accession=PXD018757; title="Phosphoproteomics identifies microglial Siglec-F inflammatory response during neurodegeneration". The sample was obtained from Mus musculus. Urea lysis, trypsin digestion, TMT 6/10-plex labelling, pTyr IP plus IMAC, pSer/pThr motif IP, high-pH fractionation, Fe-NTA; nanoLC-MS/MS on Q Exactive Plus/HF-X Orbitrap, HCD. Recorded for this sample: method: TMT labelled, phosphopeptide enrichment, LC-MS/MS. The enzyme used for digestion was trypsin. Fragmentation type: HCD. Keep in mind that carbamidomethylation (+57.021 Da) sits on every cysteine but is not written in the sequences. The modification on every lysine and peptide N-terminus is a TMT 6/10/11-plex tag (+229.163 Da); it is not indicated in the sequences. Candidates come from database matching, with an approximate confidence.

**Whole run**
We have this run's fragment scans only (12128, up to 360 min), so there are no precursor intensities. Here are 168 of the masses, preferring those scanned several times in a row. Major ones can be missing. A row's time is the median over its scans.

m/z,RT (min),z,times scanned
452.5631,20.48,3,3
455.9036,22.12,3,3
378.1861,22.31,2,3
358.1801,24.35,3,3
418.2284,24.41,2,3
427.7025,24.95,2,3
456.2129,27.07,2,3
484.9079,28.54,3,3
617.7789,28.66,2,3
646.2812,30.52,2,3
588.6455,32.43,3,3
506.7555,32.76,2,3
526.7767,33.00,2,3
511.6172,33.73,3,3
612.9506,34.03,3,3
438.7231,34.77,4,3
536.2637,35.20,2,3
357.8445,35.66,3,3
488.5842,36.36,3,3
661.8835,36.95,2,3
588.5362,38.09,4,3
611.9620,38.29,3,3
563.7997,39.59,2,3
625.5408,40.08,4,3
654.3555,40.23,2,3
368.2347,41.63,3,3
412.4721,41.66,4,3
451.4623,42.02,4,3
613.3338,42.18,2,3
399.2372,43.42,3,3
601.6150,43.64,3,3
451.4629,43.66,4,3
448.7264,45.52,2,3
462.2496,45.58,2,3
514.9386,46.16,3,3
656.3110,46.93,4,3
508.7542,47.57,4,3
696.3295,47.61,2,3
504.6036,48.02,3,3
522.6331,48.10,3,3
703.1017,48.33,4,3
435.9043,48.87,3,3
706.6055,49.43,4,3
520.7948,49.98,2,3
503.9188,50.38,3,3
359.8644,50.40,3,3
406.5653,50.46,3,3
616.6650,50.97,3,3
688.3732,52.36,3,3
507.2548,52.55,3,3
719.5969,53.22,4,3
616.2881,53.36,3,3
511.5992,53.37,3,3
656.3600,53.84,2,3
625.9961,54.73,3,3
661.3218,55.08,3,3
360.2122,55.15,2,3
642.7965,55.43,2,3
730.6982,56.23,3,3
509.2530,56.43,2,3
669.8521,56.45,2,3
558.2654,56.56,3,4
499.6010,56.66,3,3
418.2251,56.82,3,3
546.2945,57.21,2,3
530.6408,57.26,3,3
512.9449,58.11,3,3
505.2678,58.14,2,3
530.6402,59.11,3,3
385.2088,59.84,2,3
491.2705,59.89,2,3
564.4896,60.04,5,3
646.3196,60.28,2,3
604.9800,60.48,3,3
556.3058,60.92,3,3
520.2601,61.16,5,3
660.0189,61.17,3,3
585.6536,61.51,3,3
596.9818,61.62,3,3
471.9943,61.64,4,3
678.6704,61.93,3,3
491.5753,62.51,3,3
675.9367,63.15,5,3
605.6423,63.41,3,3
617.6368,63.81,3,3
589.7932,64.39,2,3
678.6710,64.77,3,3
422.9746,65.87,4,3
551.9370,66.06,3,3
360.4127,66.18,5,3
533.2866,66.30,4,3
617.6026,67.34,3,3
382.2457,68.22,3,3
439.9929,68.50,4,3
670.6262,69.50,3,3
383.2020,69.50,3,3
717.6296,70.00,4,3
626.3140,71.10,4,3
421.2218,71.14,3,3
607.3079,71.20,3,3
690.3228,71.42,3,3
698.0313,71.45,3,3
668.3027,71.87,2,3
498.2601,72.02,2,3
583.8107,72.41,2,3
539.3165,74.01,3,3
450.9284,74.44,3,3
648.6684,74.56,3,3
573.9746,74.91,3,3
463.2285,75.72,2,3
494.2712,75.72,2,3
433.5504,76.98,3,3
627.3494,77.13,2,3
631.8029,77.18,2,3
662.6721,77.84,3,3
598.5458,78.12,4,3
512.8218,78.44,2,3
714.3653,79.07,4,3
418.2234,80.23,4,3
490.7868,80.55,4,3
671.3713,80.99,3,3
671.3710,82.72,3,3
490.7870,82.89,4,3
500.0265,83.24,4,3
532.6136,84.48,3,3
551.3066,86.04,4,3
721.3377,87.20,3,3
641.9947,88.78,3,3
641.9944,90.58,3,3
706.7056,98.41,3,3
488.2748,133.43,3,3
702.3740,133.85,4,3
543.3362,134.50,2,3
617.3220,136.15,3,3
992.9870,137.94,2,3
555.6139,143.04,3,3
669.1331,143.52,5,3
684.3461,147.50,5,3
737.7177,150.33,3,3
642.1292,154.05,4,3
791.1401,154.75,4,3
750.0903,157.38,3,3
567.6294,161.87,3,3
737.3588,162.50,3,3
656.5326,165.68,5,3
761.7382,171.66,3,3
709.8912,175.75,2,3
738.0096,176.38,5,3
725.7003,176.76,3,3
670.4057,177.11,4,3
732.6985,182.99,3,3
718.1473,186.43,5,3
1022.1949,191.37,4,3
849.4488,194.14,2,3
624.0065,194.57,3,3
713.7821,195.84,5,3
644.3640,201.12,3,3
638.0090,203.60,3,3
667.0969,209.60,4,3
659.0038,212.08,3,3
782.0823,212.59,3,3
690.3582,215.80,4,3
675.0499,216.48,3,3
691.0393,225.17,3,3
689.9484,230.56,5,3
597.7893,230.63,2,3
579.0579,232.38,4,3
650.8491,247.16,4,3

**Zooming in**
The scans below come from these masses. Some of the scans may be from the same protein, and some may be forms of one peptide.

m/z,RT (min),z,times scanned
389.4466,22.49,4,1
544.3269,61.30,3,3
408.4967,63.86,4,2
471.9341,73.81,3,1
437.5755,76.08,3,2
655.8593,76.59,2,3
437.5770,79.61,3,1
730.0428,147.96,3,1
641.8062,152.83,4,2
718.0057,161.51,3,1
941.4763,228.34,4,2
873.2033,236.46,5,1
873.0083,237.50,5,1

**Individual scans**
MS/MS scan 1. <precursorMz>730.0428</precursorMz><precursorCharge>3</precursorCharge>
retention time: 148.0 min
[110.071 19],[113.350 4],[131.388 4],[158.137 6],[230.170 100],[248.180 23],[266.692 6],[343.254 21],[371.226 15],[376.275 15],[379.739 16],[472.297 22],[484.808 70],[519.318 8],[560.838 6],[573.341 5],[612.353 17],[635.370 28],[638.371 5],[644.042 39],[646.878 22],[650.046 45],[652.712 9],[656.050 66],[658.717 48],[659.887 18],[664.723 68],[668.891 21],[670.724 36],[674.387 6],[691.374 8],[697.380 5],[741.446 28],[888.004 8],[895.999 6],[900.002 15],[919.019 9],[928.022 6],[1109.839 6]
Peak identities:
  376.275 y1+
  266.692 y2++
  379.739 y4++
  484.808 y6++
  343.254 b1+
  472.297 b2+
  573.341 b3+
  741.446 y4-NH3+
  371.226 y4-NH3++
  519.318 y7-H3PO4++
  668.891 y10-H3PO4++
  697.380 parent-H3PO4+++
  230.170 cleaved tag
Candidate peptides:
#1 LETT(ph)PTTS(ph)PLPERK | 0.75
#2 LETTPTT(ph)S(ph)PLPERK | 0.10
#3 LETTPT(ph)TS(ph)PLPERK | 0.05
These differ only in where the modification sits.
Source protein: Leucine-rich repeat-containing protein 7 (Lrrc7, Q80TE7)

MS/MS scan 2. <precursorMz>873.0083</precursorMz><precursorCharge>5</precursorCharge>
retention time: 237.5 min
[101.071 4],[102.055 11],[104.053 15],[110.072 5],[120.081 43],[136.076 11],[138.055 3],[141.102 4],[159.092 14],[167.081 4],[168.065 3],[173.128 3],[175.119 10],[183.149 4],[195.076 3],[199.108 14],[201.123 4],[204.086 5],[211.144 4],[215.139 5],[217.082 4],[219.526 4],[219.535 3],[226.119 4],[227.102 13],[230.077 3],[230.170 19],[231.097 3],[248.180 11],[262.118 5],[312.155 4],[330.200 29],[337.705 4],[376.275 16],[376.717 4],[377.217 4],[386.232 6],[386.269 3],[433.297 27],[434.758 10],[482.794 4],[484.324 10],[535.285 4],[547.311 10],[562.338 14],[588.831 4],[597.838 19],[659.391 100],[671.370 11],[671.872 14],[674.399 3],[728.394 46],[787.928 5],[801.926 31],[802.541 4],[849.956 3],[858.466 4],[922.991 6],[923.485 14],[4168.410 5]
Peak identities:
  376.275 y1+
  433.297 y2+
  562.338 y3+
  659.391 y4+
  330.200 y4++
  386.269 b1+
  376.717 b5++
  482.794 b7++
  547.311 b8++
  597.838 b9++
  671.370 b10++
  728.394 b11++
  801.926 b12++
  858.466 b13++
  922.991 b14++
  588.831 b9-H2O++
  849.956 b13-NH3++
  183.149 internal IP-CO
  199.108 internal PE-CO
  211.144 internal IP
  227.102 internal PE
  230.077 internal ND
  231.097 internal ET
  262.118 internal FN
  102.055 E immonium
  104.053 M immonium
  120.081 F immonium
  230.170 cleaved tag
  377.217 b5++ iso1
  671.872 b10++ iso1
  923.485 b14++ iso1
Candidate peptides:
#1 RPPGDVLETFNFLENADDS(ph)DEEENDMIEGIPEGK at M+1 | 0.65
#2 RPPGDVLETFNFLENADDS(ph)DEEEN(deam)DMIEGIPEGK | 0.15
#3 RPPGDVLETFNFLEN(deam)ADDS(ph)DEEENDMIEGIPEGK | 0.10
A deamidated peptide is hard to tell from a heavier isotope of the unmodified one.
Source protein: Striatin-3 (Strn3, Q9ERG2)

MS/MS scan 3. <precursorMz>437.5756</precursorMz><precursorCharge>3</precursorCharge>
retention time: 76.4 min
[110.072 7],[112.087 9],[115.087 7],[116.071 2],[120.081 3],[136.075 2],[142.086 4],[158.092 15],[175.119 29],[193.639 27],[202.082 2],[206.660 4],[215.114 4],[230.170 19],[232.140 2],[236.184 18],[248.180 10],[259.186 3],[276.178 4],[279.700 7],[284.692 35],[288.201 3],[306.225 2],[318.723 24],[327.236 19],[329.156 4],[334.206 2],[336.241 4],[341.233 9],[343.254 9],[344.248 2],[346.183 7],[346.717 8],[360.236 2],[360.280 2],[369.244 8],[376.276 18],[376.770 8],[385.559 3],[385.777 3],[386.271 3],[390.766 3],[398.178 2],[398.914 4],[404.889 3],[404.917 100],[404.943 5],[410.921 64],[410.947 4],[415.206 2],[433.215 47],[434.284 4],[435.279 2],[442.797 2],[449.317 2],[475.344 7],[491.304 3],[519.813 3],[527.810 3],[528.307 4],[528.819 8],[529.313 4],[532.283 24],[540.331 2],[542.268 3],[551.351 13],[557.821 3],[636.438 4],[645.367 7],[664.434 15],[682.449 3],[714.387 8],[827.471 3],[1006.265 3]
Peak identities:
  175.119 y1+
  232.140 y2+
  346.183 y3+
  433.215 y4+
  532.283 y5+
  645.367 y6+
  386.271 b1+
  193.639 b1++
  158.092 y1-NH3+
  215.114 y2-NH3+
  329.156 y3-NH3+
  415.206 y4-H2O+
  714.387 y7-H3PO4+
  827.471 y8-H3PO4+
  284.692 b3-H3PO4++
  341.233 b4-H3PO4++
  390.766 b5-H3PO4++
  434.284 b6-H3PO4++
  491.304 b7-H3PO4++
  519.813 b8-H3PO4++
  404.917 parent-H3PO4+++
  202.082 internal SN
  112.087 R-NH3 immonium
  230.170 cleaved tag
Candidate peptides:
#1 RLS(ph)LVSNGR | 0.99
Source protein: NMDA receptor synaptonuclear signaling and neuronal migration factor (Nsmf, Q99NF2)

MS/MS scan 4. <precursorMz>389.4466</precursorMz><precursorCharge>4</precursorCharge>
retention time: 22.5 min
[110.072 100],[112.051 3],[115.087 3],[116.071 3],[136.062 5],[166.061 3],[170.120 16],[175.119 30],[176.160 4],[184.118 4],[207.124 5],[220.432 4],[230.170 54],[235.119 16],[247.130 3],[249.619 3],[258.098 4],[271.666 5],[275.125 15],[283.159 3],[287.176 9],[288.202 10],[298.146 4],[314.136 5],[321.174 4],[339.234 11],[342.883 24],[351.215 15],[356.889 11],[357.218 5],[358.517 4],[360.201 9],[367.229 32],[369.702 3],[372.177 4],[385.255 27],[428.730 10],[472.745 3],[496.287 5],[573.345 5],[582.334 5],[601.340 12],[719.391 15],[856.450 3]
Peak identities:
  175.119 y1+
  288.202 y2+
  385.255 y3+
  367.229 b1+
  184.118 b1++
  601.340 b3+
  369.702 b4++
  496.287 y4-NH3+
  582.334 y5-H3PO4+
  719.391 y6-H3PO4+
  360.201 y6-H3PO4++
  856.450 y7-H3PO4+
  428.730 y7-H3PO4++
  472.745 b6-H3PO4++
  339.234 a1+
  573.345 a3+
  207.124 internal PH-CO
  235.119 internal PH
  247.130 internal HH-CO
  275.125 internal HH
  372.177 internal PHH
  110.072 H immonium
  230.170 cleaved tag
Candidate peptides:
#1 HPHHHS(ph)QPLR | 0.99
Source protein: NMDA receptor synaptonuclear signaling and neuronal migration factor (Nsmf, Q99NF2)

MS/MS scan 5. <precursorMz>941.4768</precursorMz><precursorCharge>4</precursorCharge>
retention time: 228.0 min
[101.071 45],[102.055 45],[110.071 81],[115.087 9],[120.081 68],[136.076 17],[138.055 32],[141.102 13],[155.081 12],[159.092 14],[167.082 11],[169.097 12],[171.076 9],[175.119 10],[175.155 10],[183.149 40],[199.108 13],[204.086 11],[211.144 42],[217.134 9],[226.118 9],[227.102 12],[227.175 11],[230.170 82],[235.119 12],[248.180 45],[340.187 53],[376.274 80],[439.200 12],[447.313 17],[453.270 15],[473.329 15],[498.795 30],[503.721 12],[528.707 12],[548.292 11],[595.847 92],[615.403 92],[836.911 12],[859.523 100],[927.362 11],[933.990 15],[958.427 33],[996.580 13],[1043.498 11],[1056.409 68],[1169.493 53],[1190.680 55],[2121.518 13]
Peak identities:
  376.274 y1+
  447.313 y2+
  615.403 y4+
  859.523 y6+
  996.580 y7+
  498.795 y7++
  1190.680 y9+
  595.847 y9++
  927.362 b6+
  1056.409 b7+
  1169.493 b8+
  958.427 b7-H3PO4+
  141.102 internal PA-CO
  169.097 internal PA
  183.149 internal PL-CO
  211.144 internal PL
  227.175 internal LL
  235.119 internal PH
  340.187 internal PLE
  453.270 internal PLEL
  101.071 Q immonium
  102.055 E immonium
  110.071 H immonium
  120.081 F immonium
  230.170 cleaved tag
Candidate peptides:
#1 AS(ph)TDNEELLQFPLELCSDSLPPHPFPAAK at M+1 | 0.50
#2 AST(ph)DNEELLQFPLELCSDSLPPHPFPAAK at M+1 | 0.35
These differ only in where the modification sits.
Source protein: C2 domain-containing protein 5 (C2cd5, Q7TPS5)

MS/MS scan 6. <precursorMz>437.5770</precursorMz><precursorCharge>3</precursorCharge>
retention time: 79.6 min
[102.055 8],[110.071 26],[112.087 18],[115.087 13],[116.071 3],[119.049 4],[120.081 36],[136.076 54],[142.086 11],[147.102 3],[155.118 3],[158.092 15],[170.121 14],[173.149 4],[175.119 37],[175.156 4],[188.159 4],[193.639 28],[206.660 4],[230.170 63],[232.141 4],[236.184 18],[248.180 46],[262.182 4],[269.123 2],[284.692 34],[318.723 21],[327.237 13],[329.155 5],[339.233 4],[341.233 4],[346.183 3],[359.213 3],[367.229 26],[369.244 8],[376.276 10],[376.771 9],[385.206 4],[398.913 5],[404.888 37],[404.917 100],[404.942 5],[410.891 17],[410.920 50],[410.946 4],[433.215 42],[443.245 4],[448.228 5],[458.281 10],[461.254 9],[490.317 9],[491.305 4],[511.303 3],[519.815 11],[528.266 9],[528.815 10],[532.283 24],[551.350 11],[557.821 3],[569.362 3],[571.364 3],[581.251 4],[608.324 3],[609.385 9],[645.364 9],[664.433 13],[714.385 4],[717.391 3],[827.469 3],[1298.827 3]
Same precursor as scan 3, but 3 min later. Recurring here: that scan's b1++, y1+, y2+, y3+, y4+, y5+ and y6+.
Peak identities:
  175.119 y1+
  232.141 y2+
  346.183 y3+
  433.215 y4+
  532.283 y5+
  645.364 y6+
  193.639 b1++
  158.092 y1-NH3+
  329.155 y3-NH3+
  714.385 y7-H3PO4+
  827.469 y8-H3PO4+
  284.692 b3-H3PO4++
  341.233 b4-H3PO4++
  491.305 b7-H3PO4++
  519.815 b8-H3PO4++
  404.917 parent-H3PO4+++
  112.087 R-NH3 immonium
  230.170 cleaved tag
Candidate peptides:
#1 RLS(ph)LVSNGR | 0.99
Source protein: NMDA receptor synaptonuclear signaling and neuronal migration factor (Nsmf, Q99NF2)

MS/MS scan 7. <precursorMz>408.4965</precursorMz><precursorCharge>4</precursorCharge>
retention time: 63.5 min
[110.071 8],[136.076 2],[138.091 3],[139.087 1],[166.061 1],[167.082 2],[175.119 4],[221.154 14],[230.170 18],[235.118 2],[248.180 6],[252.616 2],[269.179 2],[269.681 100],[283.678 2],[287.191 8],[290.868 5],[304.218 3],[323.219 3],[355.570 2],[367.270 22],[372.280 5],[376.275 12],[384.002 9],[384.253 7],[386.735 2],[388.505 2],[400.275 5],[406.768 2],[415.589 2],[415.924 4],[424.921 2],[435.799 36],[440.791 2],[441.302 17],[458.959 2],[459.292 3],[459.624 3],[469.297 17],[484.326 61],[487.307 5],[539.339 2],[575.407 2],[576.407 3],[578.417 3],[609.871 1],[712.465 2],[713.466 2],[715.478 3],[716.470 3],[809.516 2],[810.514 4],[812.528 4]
Peak identities:
  376.275 y1+
  367.270 y2++
  435.799 y3++
  290.868 y3+++
  484.326 y4++
  323.219 y4+++
  355.570 y5+++
  287.191 b1+
  400.275 b2+
  469.297 b3-H3PO4+
  372.280 a2+
  384.002 parent-H3PO4++++
  235.118 internal PH
  110.071 H immonium
  230.170 cleaved tag
  384.253 parent-H3PO4++++ iso1
Candidate peptides:
#1 GLS(ph)PPHKK | 0.99
Source protein: Ubiquitin carboxyl-terminal hydrolase 33 (Usp33, Q8R5K2) (or a close relative)

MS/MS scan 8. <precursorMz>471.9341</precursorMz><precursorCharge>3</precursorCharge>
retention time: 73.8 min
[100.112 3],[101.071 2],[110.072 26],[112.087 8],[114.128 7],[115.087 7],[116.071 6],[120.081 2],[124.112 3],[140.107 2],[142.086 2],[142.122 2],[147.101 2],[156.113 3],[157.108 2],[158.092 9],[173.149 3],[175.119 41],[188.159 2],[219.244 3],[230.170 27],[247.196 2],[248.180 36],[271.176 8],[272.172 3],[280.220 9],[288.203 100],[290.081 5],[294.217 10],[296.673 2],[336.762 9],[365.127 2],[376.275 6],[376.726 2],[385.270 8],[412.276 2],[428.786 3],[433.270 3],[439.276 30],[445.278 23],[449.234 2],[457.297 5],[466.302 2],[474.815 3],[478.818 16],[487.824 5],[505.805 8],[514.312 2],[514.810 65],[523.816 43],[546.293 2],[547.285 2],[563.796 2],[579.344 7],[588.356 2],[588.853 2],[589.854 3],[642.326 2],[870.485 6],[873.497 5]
Peak identities:
  175.119 y1+
  288.203 y2+
  547.285 y5+
  294.217 b1++
  563.796 b6++
  157.108 y1-H2O+
  158.092 y1-NH3+
  271.176 y2-NH3+
  385.270 b3-H3PO4++
  428.786 b4-H3PO4++
  457.297 b5-H3PO4++
  514.810 b6-H3PO4++
  439.276 parent-H3PO4+++
  112.087 R-NH3 immonium
  230.170 cleaved tag
Candidate peptides:
#1 KLS(ph)SGDLR | 0.98
Source protein: Pleckstrin homology-like domain family B member 1 (Phldb1, Q6PDH0)

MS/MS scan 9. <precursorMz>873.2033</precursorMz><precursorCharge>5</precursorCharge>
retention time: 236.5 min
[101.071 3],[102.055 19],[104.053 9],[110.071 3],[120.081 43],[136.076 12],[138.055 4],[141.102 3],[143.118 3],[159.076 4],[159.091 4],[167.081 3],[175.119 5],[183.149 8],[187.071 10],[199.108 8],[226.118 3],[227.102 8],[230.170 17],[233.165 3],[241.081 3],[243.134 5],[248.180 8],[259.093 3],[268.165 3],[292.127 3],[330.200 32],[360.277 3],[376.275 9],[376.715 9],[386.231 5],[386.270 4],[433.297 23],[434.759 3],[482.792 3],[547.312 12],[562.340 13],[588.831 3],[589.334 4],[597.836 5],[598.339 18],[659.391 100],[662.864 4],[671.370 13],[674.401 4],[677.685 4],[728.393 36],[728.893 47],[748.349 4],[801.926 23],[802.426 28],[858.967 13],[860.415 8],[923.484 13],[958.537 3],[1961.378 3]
Peak identities:
  376.275 y1+
  433.297 y2+
  562.340 y3+
  659.391 y4+
  330.200 y4++
  958.537 y7+
  386.270 b1+
  376.715 b5++
  482.792 b7++
  547.312 b8++
  597.836 b9++
  671.370 b10++
  728.893 b11++
  802.426 b12++
  858.967 b13++
  923.484 b14++
  588.831 b9-H2O++
  662.864 b10-NH3++
  159.076 internal AD-CO
  187.071 internal AD
  199.108 internal PE-CO
  227.102 internal PE
  241.081 internal EE-H2O
  243.134 internal LE
  259.093 internal EE
  268.165 internal GIP
  102.055 E immonium
  104.053 M immonium
  120.081 F immonium
  230.170 cleaved tag
  589.334 b9-H2O++ iso1
  598.339 b9++ iso1
Candidate peptides:
#1 RPPGDVLETFN(deam)FLENADDS(ph)DEEENDMIEGIPEGK at M+1 | 0.40
#2 RPPGDVLETFNFLENADDS(ph)DEEENDMIEGIPEGK at M+2 | 0.25
#3 RPPGDVLETFNFLENADDS(ph)DEEEN(deam)DMIEGIPEGK at M+1 | 0.10
#4 RPPGDVLETFNFLEN(deam)ADDS(ph)DEEENDMIEGIPEGK at M+1 | 0.10
A deamidated peptide is hard to tell from a heavier isotope of the unmodified one.
Source protein: Striatin-3 (Strn3, Q9ERG2)

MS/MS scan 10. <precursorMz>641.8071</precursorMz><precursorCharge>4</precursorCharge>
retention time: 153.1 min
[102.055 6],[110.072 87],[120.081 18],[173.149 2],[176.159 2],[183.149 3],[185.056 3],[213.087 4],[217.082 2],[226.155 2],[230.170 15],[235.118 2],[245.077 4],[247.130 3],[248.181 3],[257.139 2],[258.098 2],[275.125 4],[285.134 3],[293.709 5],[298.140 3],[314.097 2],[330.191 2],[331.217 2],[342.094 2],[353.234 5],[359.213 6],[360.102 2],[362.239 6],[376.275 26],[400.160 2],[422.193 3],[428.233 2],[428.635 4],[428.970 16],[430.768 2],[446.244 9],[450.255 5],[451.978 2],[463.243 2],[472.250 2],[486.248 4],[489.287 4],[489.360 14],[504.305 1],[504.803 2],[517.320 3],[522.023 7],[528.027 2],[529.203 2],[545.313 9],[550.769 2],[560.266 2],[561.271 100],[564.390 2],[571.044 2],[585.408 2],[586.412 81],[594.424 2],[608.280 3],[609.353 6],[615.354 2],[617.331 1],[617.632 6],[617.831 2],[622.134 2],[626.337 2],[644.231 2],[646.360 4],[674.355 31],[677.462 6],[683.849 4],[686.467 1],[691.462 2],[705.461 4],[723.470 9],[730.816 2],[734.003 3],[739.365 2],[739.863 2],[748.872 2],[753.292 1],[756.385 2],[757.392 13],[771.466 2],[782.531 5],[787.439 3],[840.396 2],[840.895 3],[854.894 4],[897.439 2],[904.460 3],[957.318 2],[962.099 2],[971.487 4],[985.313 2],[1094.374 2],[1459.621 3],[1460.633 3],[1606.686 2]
Peak identities:
  376.275 y1+
  489.360 y2+
  586.412 y3+
  293.709 y3++
  723.470 y4+
  362.239 y4++
  430.768 y5++
  504.305 y6++
  626.337 y8++
  683.849 y9++
  359.213 b1+
  446.244 b2+
  561.271 b3+
  674.355 b4+
  787.439 b5+
  705.461 y4-H2O+
  617.331 y8-H2O++
  739.365 y10-H2O++
  739.863 y10-NH3++
  840.396 y12-H3PO4++
  428.233 b2-H2O+
  971.487 b7-H3PO4+
  1459.621 b11-H3PO4+
  1606.686 b12-H3PO4+
  331.217 a1+
  646.360 a4+
  217.082 internal DE-CO
  235.118 internal HP
  245.077 internal DE
  247.130 internal HH-CO
  257.139 internal FH-CO
  275.125 internal HH
  285.134 internal FH
  342.094 internal DED-H2O
  360.102 internal DED
  400.160 internal DFH
  422.193 internal FHH
  529.203 internal EDFH
  102.055 E immonium
  110.072 H immonium
  120.081 F immonium
  230.170 cleaved tag
  504.803 y6++ iso1
  617.831 y8-H2O++ iso1
  840.895 y12-H3PO4++ iso1
  1460.633 b11-H3PO4+ iso1
Candidate peptides:
#1 ESDILS(ph)DEDEDFHHPLK | 0.99
Source protein: Rho guanine nucleotide exchange factor TIAM2 (Tiam2, Q6ZPF3)

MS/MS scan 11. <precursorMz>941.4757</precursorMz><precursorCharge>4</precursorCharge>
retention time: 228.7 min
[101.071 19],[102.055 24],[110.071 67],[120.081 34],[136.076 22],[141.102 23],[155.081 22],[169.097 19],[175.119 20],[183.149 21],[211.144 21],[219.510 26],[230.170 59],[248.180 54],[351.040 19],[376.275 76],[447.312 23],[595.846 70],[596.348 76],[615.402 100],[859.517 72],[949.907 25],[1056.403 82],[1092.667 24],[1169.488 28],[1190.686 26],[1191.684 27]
Peak identities:
  376.275 y1+
  447.312 y2+
  615.402 y4+
  859.517 y6+
  1190.686 y9+
  595.846 y9++
  1056.403 b7+
  1169.488 b8+
  141.102 internal PA-CO
  169.097 internal PA
  183.149 internal PL-CO
  211.144 internal PL
  101.071 Q immonium
  102.055 E immonium
  110.071 H immonium
  120.081 F immonium
  230.170 cleaved tag
  596.348 y9++ iso1
  1191.684 y9+ iso1
Candidate peptides:
#1 AS(ph)TDNEELLQFPLELCSDSLPPHPFPAAK at M+1 | 0.55
#2 AST(ph)DNEELLQFPLELCSDSLPPHPFPAAK at M+1 | 0.30
These differ only in where the modification sits.
Source protein: C2 domain-containing protein 5 (C2cd5, Q7TPS5)

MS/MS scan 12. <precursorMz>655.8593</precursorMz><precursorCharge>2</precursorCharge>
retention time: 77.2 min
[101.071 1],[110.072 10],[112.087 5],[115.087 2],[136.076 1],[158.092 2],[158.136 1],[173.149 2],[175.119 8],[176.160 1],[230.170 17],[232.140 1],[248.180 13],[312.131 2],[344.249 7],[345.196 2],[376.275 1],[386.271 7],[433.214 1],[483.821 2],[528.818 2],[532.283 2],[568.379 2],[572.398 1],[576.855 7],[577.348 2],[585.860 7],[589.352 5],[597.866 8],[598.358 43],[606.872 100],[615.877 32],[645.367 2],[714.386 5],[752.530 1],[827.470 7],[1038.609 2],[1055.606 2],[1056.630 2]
The same neutral mass as scan 3, at another charge. Shared peaks include scan 3's b1+, y1+, y2+, y4+, y5+ and y6+.
Peak identities:
  175.119 y1+
  232.140 y2+
  433.214 y4+
  532.283 y5+
  645.367 y6+
  386.271 b1+
  158.092 y1-NH3+
  714.386 y7-H3PO4+
  827.470 y8-H3PO4+
  568.379 b3-H3PO4+
  606.872 parent-H3PO4++
  112.087 R-NH3 immonium
  230.170 cleaved tag
Candidate peptides:
#1 RLS(ph)LVSNGR | 0.99
Source protein: NMDA receptor synaptonuclear signaling and neuronal migration factor (Nsmf, Q99NF2)

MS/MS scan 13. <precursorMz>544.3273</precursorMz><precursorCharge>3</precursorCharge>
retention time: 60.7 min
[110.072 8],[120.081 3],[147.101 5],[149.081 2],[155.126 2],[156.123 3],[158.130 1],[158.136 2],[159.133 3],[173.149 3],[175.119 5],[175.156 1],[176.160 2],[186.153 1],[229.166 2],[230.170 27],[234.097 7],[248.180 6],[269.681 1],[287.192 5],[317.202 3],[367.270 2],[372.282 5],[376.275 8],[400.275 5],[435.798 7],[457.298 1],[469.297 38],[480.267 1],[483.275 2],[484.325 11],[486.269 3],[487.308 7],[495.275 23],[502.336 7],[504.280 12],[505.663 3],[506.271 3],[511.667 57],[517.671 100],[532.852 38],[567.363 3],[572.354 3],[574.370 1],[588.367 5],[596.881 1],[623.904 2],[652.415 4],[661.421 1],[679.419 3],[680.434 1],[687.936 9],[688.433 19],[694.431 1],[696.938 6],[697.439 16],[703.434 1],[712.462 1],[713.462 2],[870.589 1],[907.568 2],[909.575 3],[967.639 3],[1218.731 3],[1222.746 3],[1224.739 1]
The same neutral mass as scan 7, in a different charge state, but 3 min earlier. Recurring here: scan 7's b1+, b2+, y1+, y2++, y3++ and y4++.
Peak identities:
  376.275 y1+
  367.270 y2++
  870.589 y3+
  435.798 y3++
  967.639 y4+
  484.325 y4++
  532.852 y5++
  287.192 b1+
  400.275 b2+
  567.363 y6-H3PO4++
  623.904 y7-H3PO4++
  469.297 b3-H3PO4+
  372.282 a2+
  511.667 parent-H3PO4+++
  110.072 H immonium
  230.170 cleaved tag
Candidate peptides:
#1 GLS(ph)PPHKK | 0.99
Source protein: Ubiquitin carboxyl-terminal hydrolase 33 (Usp33, Q8R5K2) (or a close relative)

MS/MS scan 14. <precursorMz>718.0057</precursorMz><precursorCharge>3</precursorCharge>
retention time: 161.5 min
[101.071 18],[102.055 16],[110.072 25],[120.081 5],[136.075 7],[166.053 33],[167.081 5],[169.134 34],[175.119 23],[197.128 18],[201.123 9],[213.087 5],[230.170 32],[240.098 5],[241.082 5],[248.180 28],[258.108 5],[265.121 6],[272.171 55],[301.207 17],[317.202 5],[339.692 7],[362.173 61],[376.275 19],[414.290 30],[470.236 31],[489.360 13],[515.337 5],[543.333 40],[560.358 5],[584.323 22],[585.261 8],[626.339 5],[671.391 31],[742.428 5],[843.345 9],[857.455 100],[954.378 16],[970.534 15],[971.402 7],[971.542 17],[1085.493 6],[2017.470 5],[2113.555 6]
Peak identities:
  175.119 y1+
  272.171 y2+
  301.207 b1+
  414.290 b2+
  543.333 b3+
  671.391 b4+
  742.428 b5+
  857.455 b6+
  970.534 b7+
  470.236 y4-H3PO4+
  585.261 y5-H3PO4+
  843.345 y7-H3PO4+
  971.402 y8-H3PO4+
  515.337 a3+
  240.098 internal EQ-H2O
  258.108 internal EQ
  101.071 Q immonium
  102.055 E immonium
  230.170 cleaved tag
  971.542 b7+ iso1
Candidate peptides:
#1 AIEQADLLQEEDES(ph)PR | 0.99
Source protein: AP-1 complex subunit sigma-1A (Ap1s1, P61967)

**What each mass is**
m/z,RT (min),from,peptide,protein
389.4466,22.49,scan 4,HPHHHS(ph)QPLR,Nsmf
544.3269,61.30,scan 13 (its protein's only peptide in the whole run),GLS(ph)PPHKK,Usp33 (or a close relative) (rests on one peptide)
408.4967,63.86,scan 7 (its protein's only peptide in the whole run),GLS(ph)PPHKK,Usp33 (or a close relative) (rests on one peptide)
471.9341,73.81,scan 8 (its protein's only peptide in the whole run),KLS(ph)SGDLR,Phldb1 (rests on one peptide)
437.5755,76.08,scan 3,RLS(ph)LVSNGR,Nsmf
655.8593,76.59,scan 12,RLS(ph)LVSNGR,Nsmf
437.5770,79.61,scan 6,RLS(ph)LVSNGR,Nsmf
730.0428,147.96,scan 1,LETT(ph)PTTS(ph)PLPERK (site uncertain),Lrrc7
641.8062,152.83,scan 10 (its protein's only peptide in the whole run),ESDILS(ph)DEDEDFHHPLK,Tiam2 (rests on one peptide)
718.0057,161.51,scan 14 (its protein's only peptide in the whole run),AIEQADLLQEEDES(ph)PR,Ap1s1 (rests on one peptide)
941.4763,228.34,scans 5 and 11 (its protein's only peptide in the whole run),AS(ph)TDNEELLQFPLELCSDSLPPHPFPAAK at M+1 (site uncertain),C2cd5 (rests on one peptide)
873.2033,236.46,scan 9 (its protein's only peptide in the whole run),RPPGDVLETFN(deam)FLENADDS(ph)DEEENDMIEGIPEGK at M+1 (uncertain),Strn3 (rests on one peptide)
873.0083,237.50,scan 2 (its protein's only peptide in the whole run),RPPGDVLETFNFLENADDS(ph)DEEENDMIEGIPEGK at M+1 (uncertain),Strn3 (rests on one peptide)

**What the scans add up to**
- Scans 3, 4, 6 and 12: 2 peptides of NMDA receptor synaptonuclear signaling and neuronal migration factor (Nsmf, Q99NF2). These scans cover residues 70-78 and 133-142 of its 532 residues.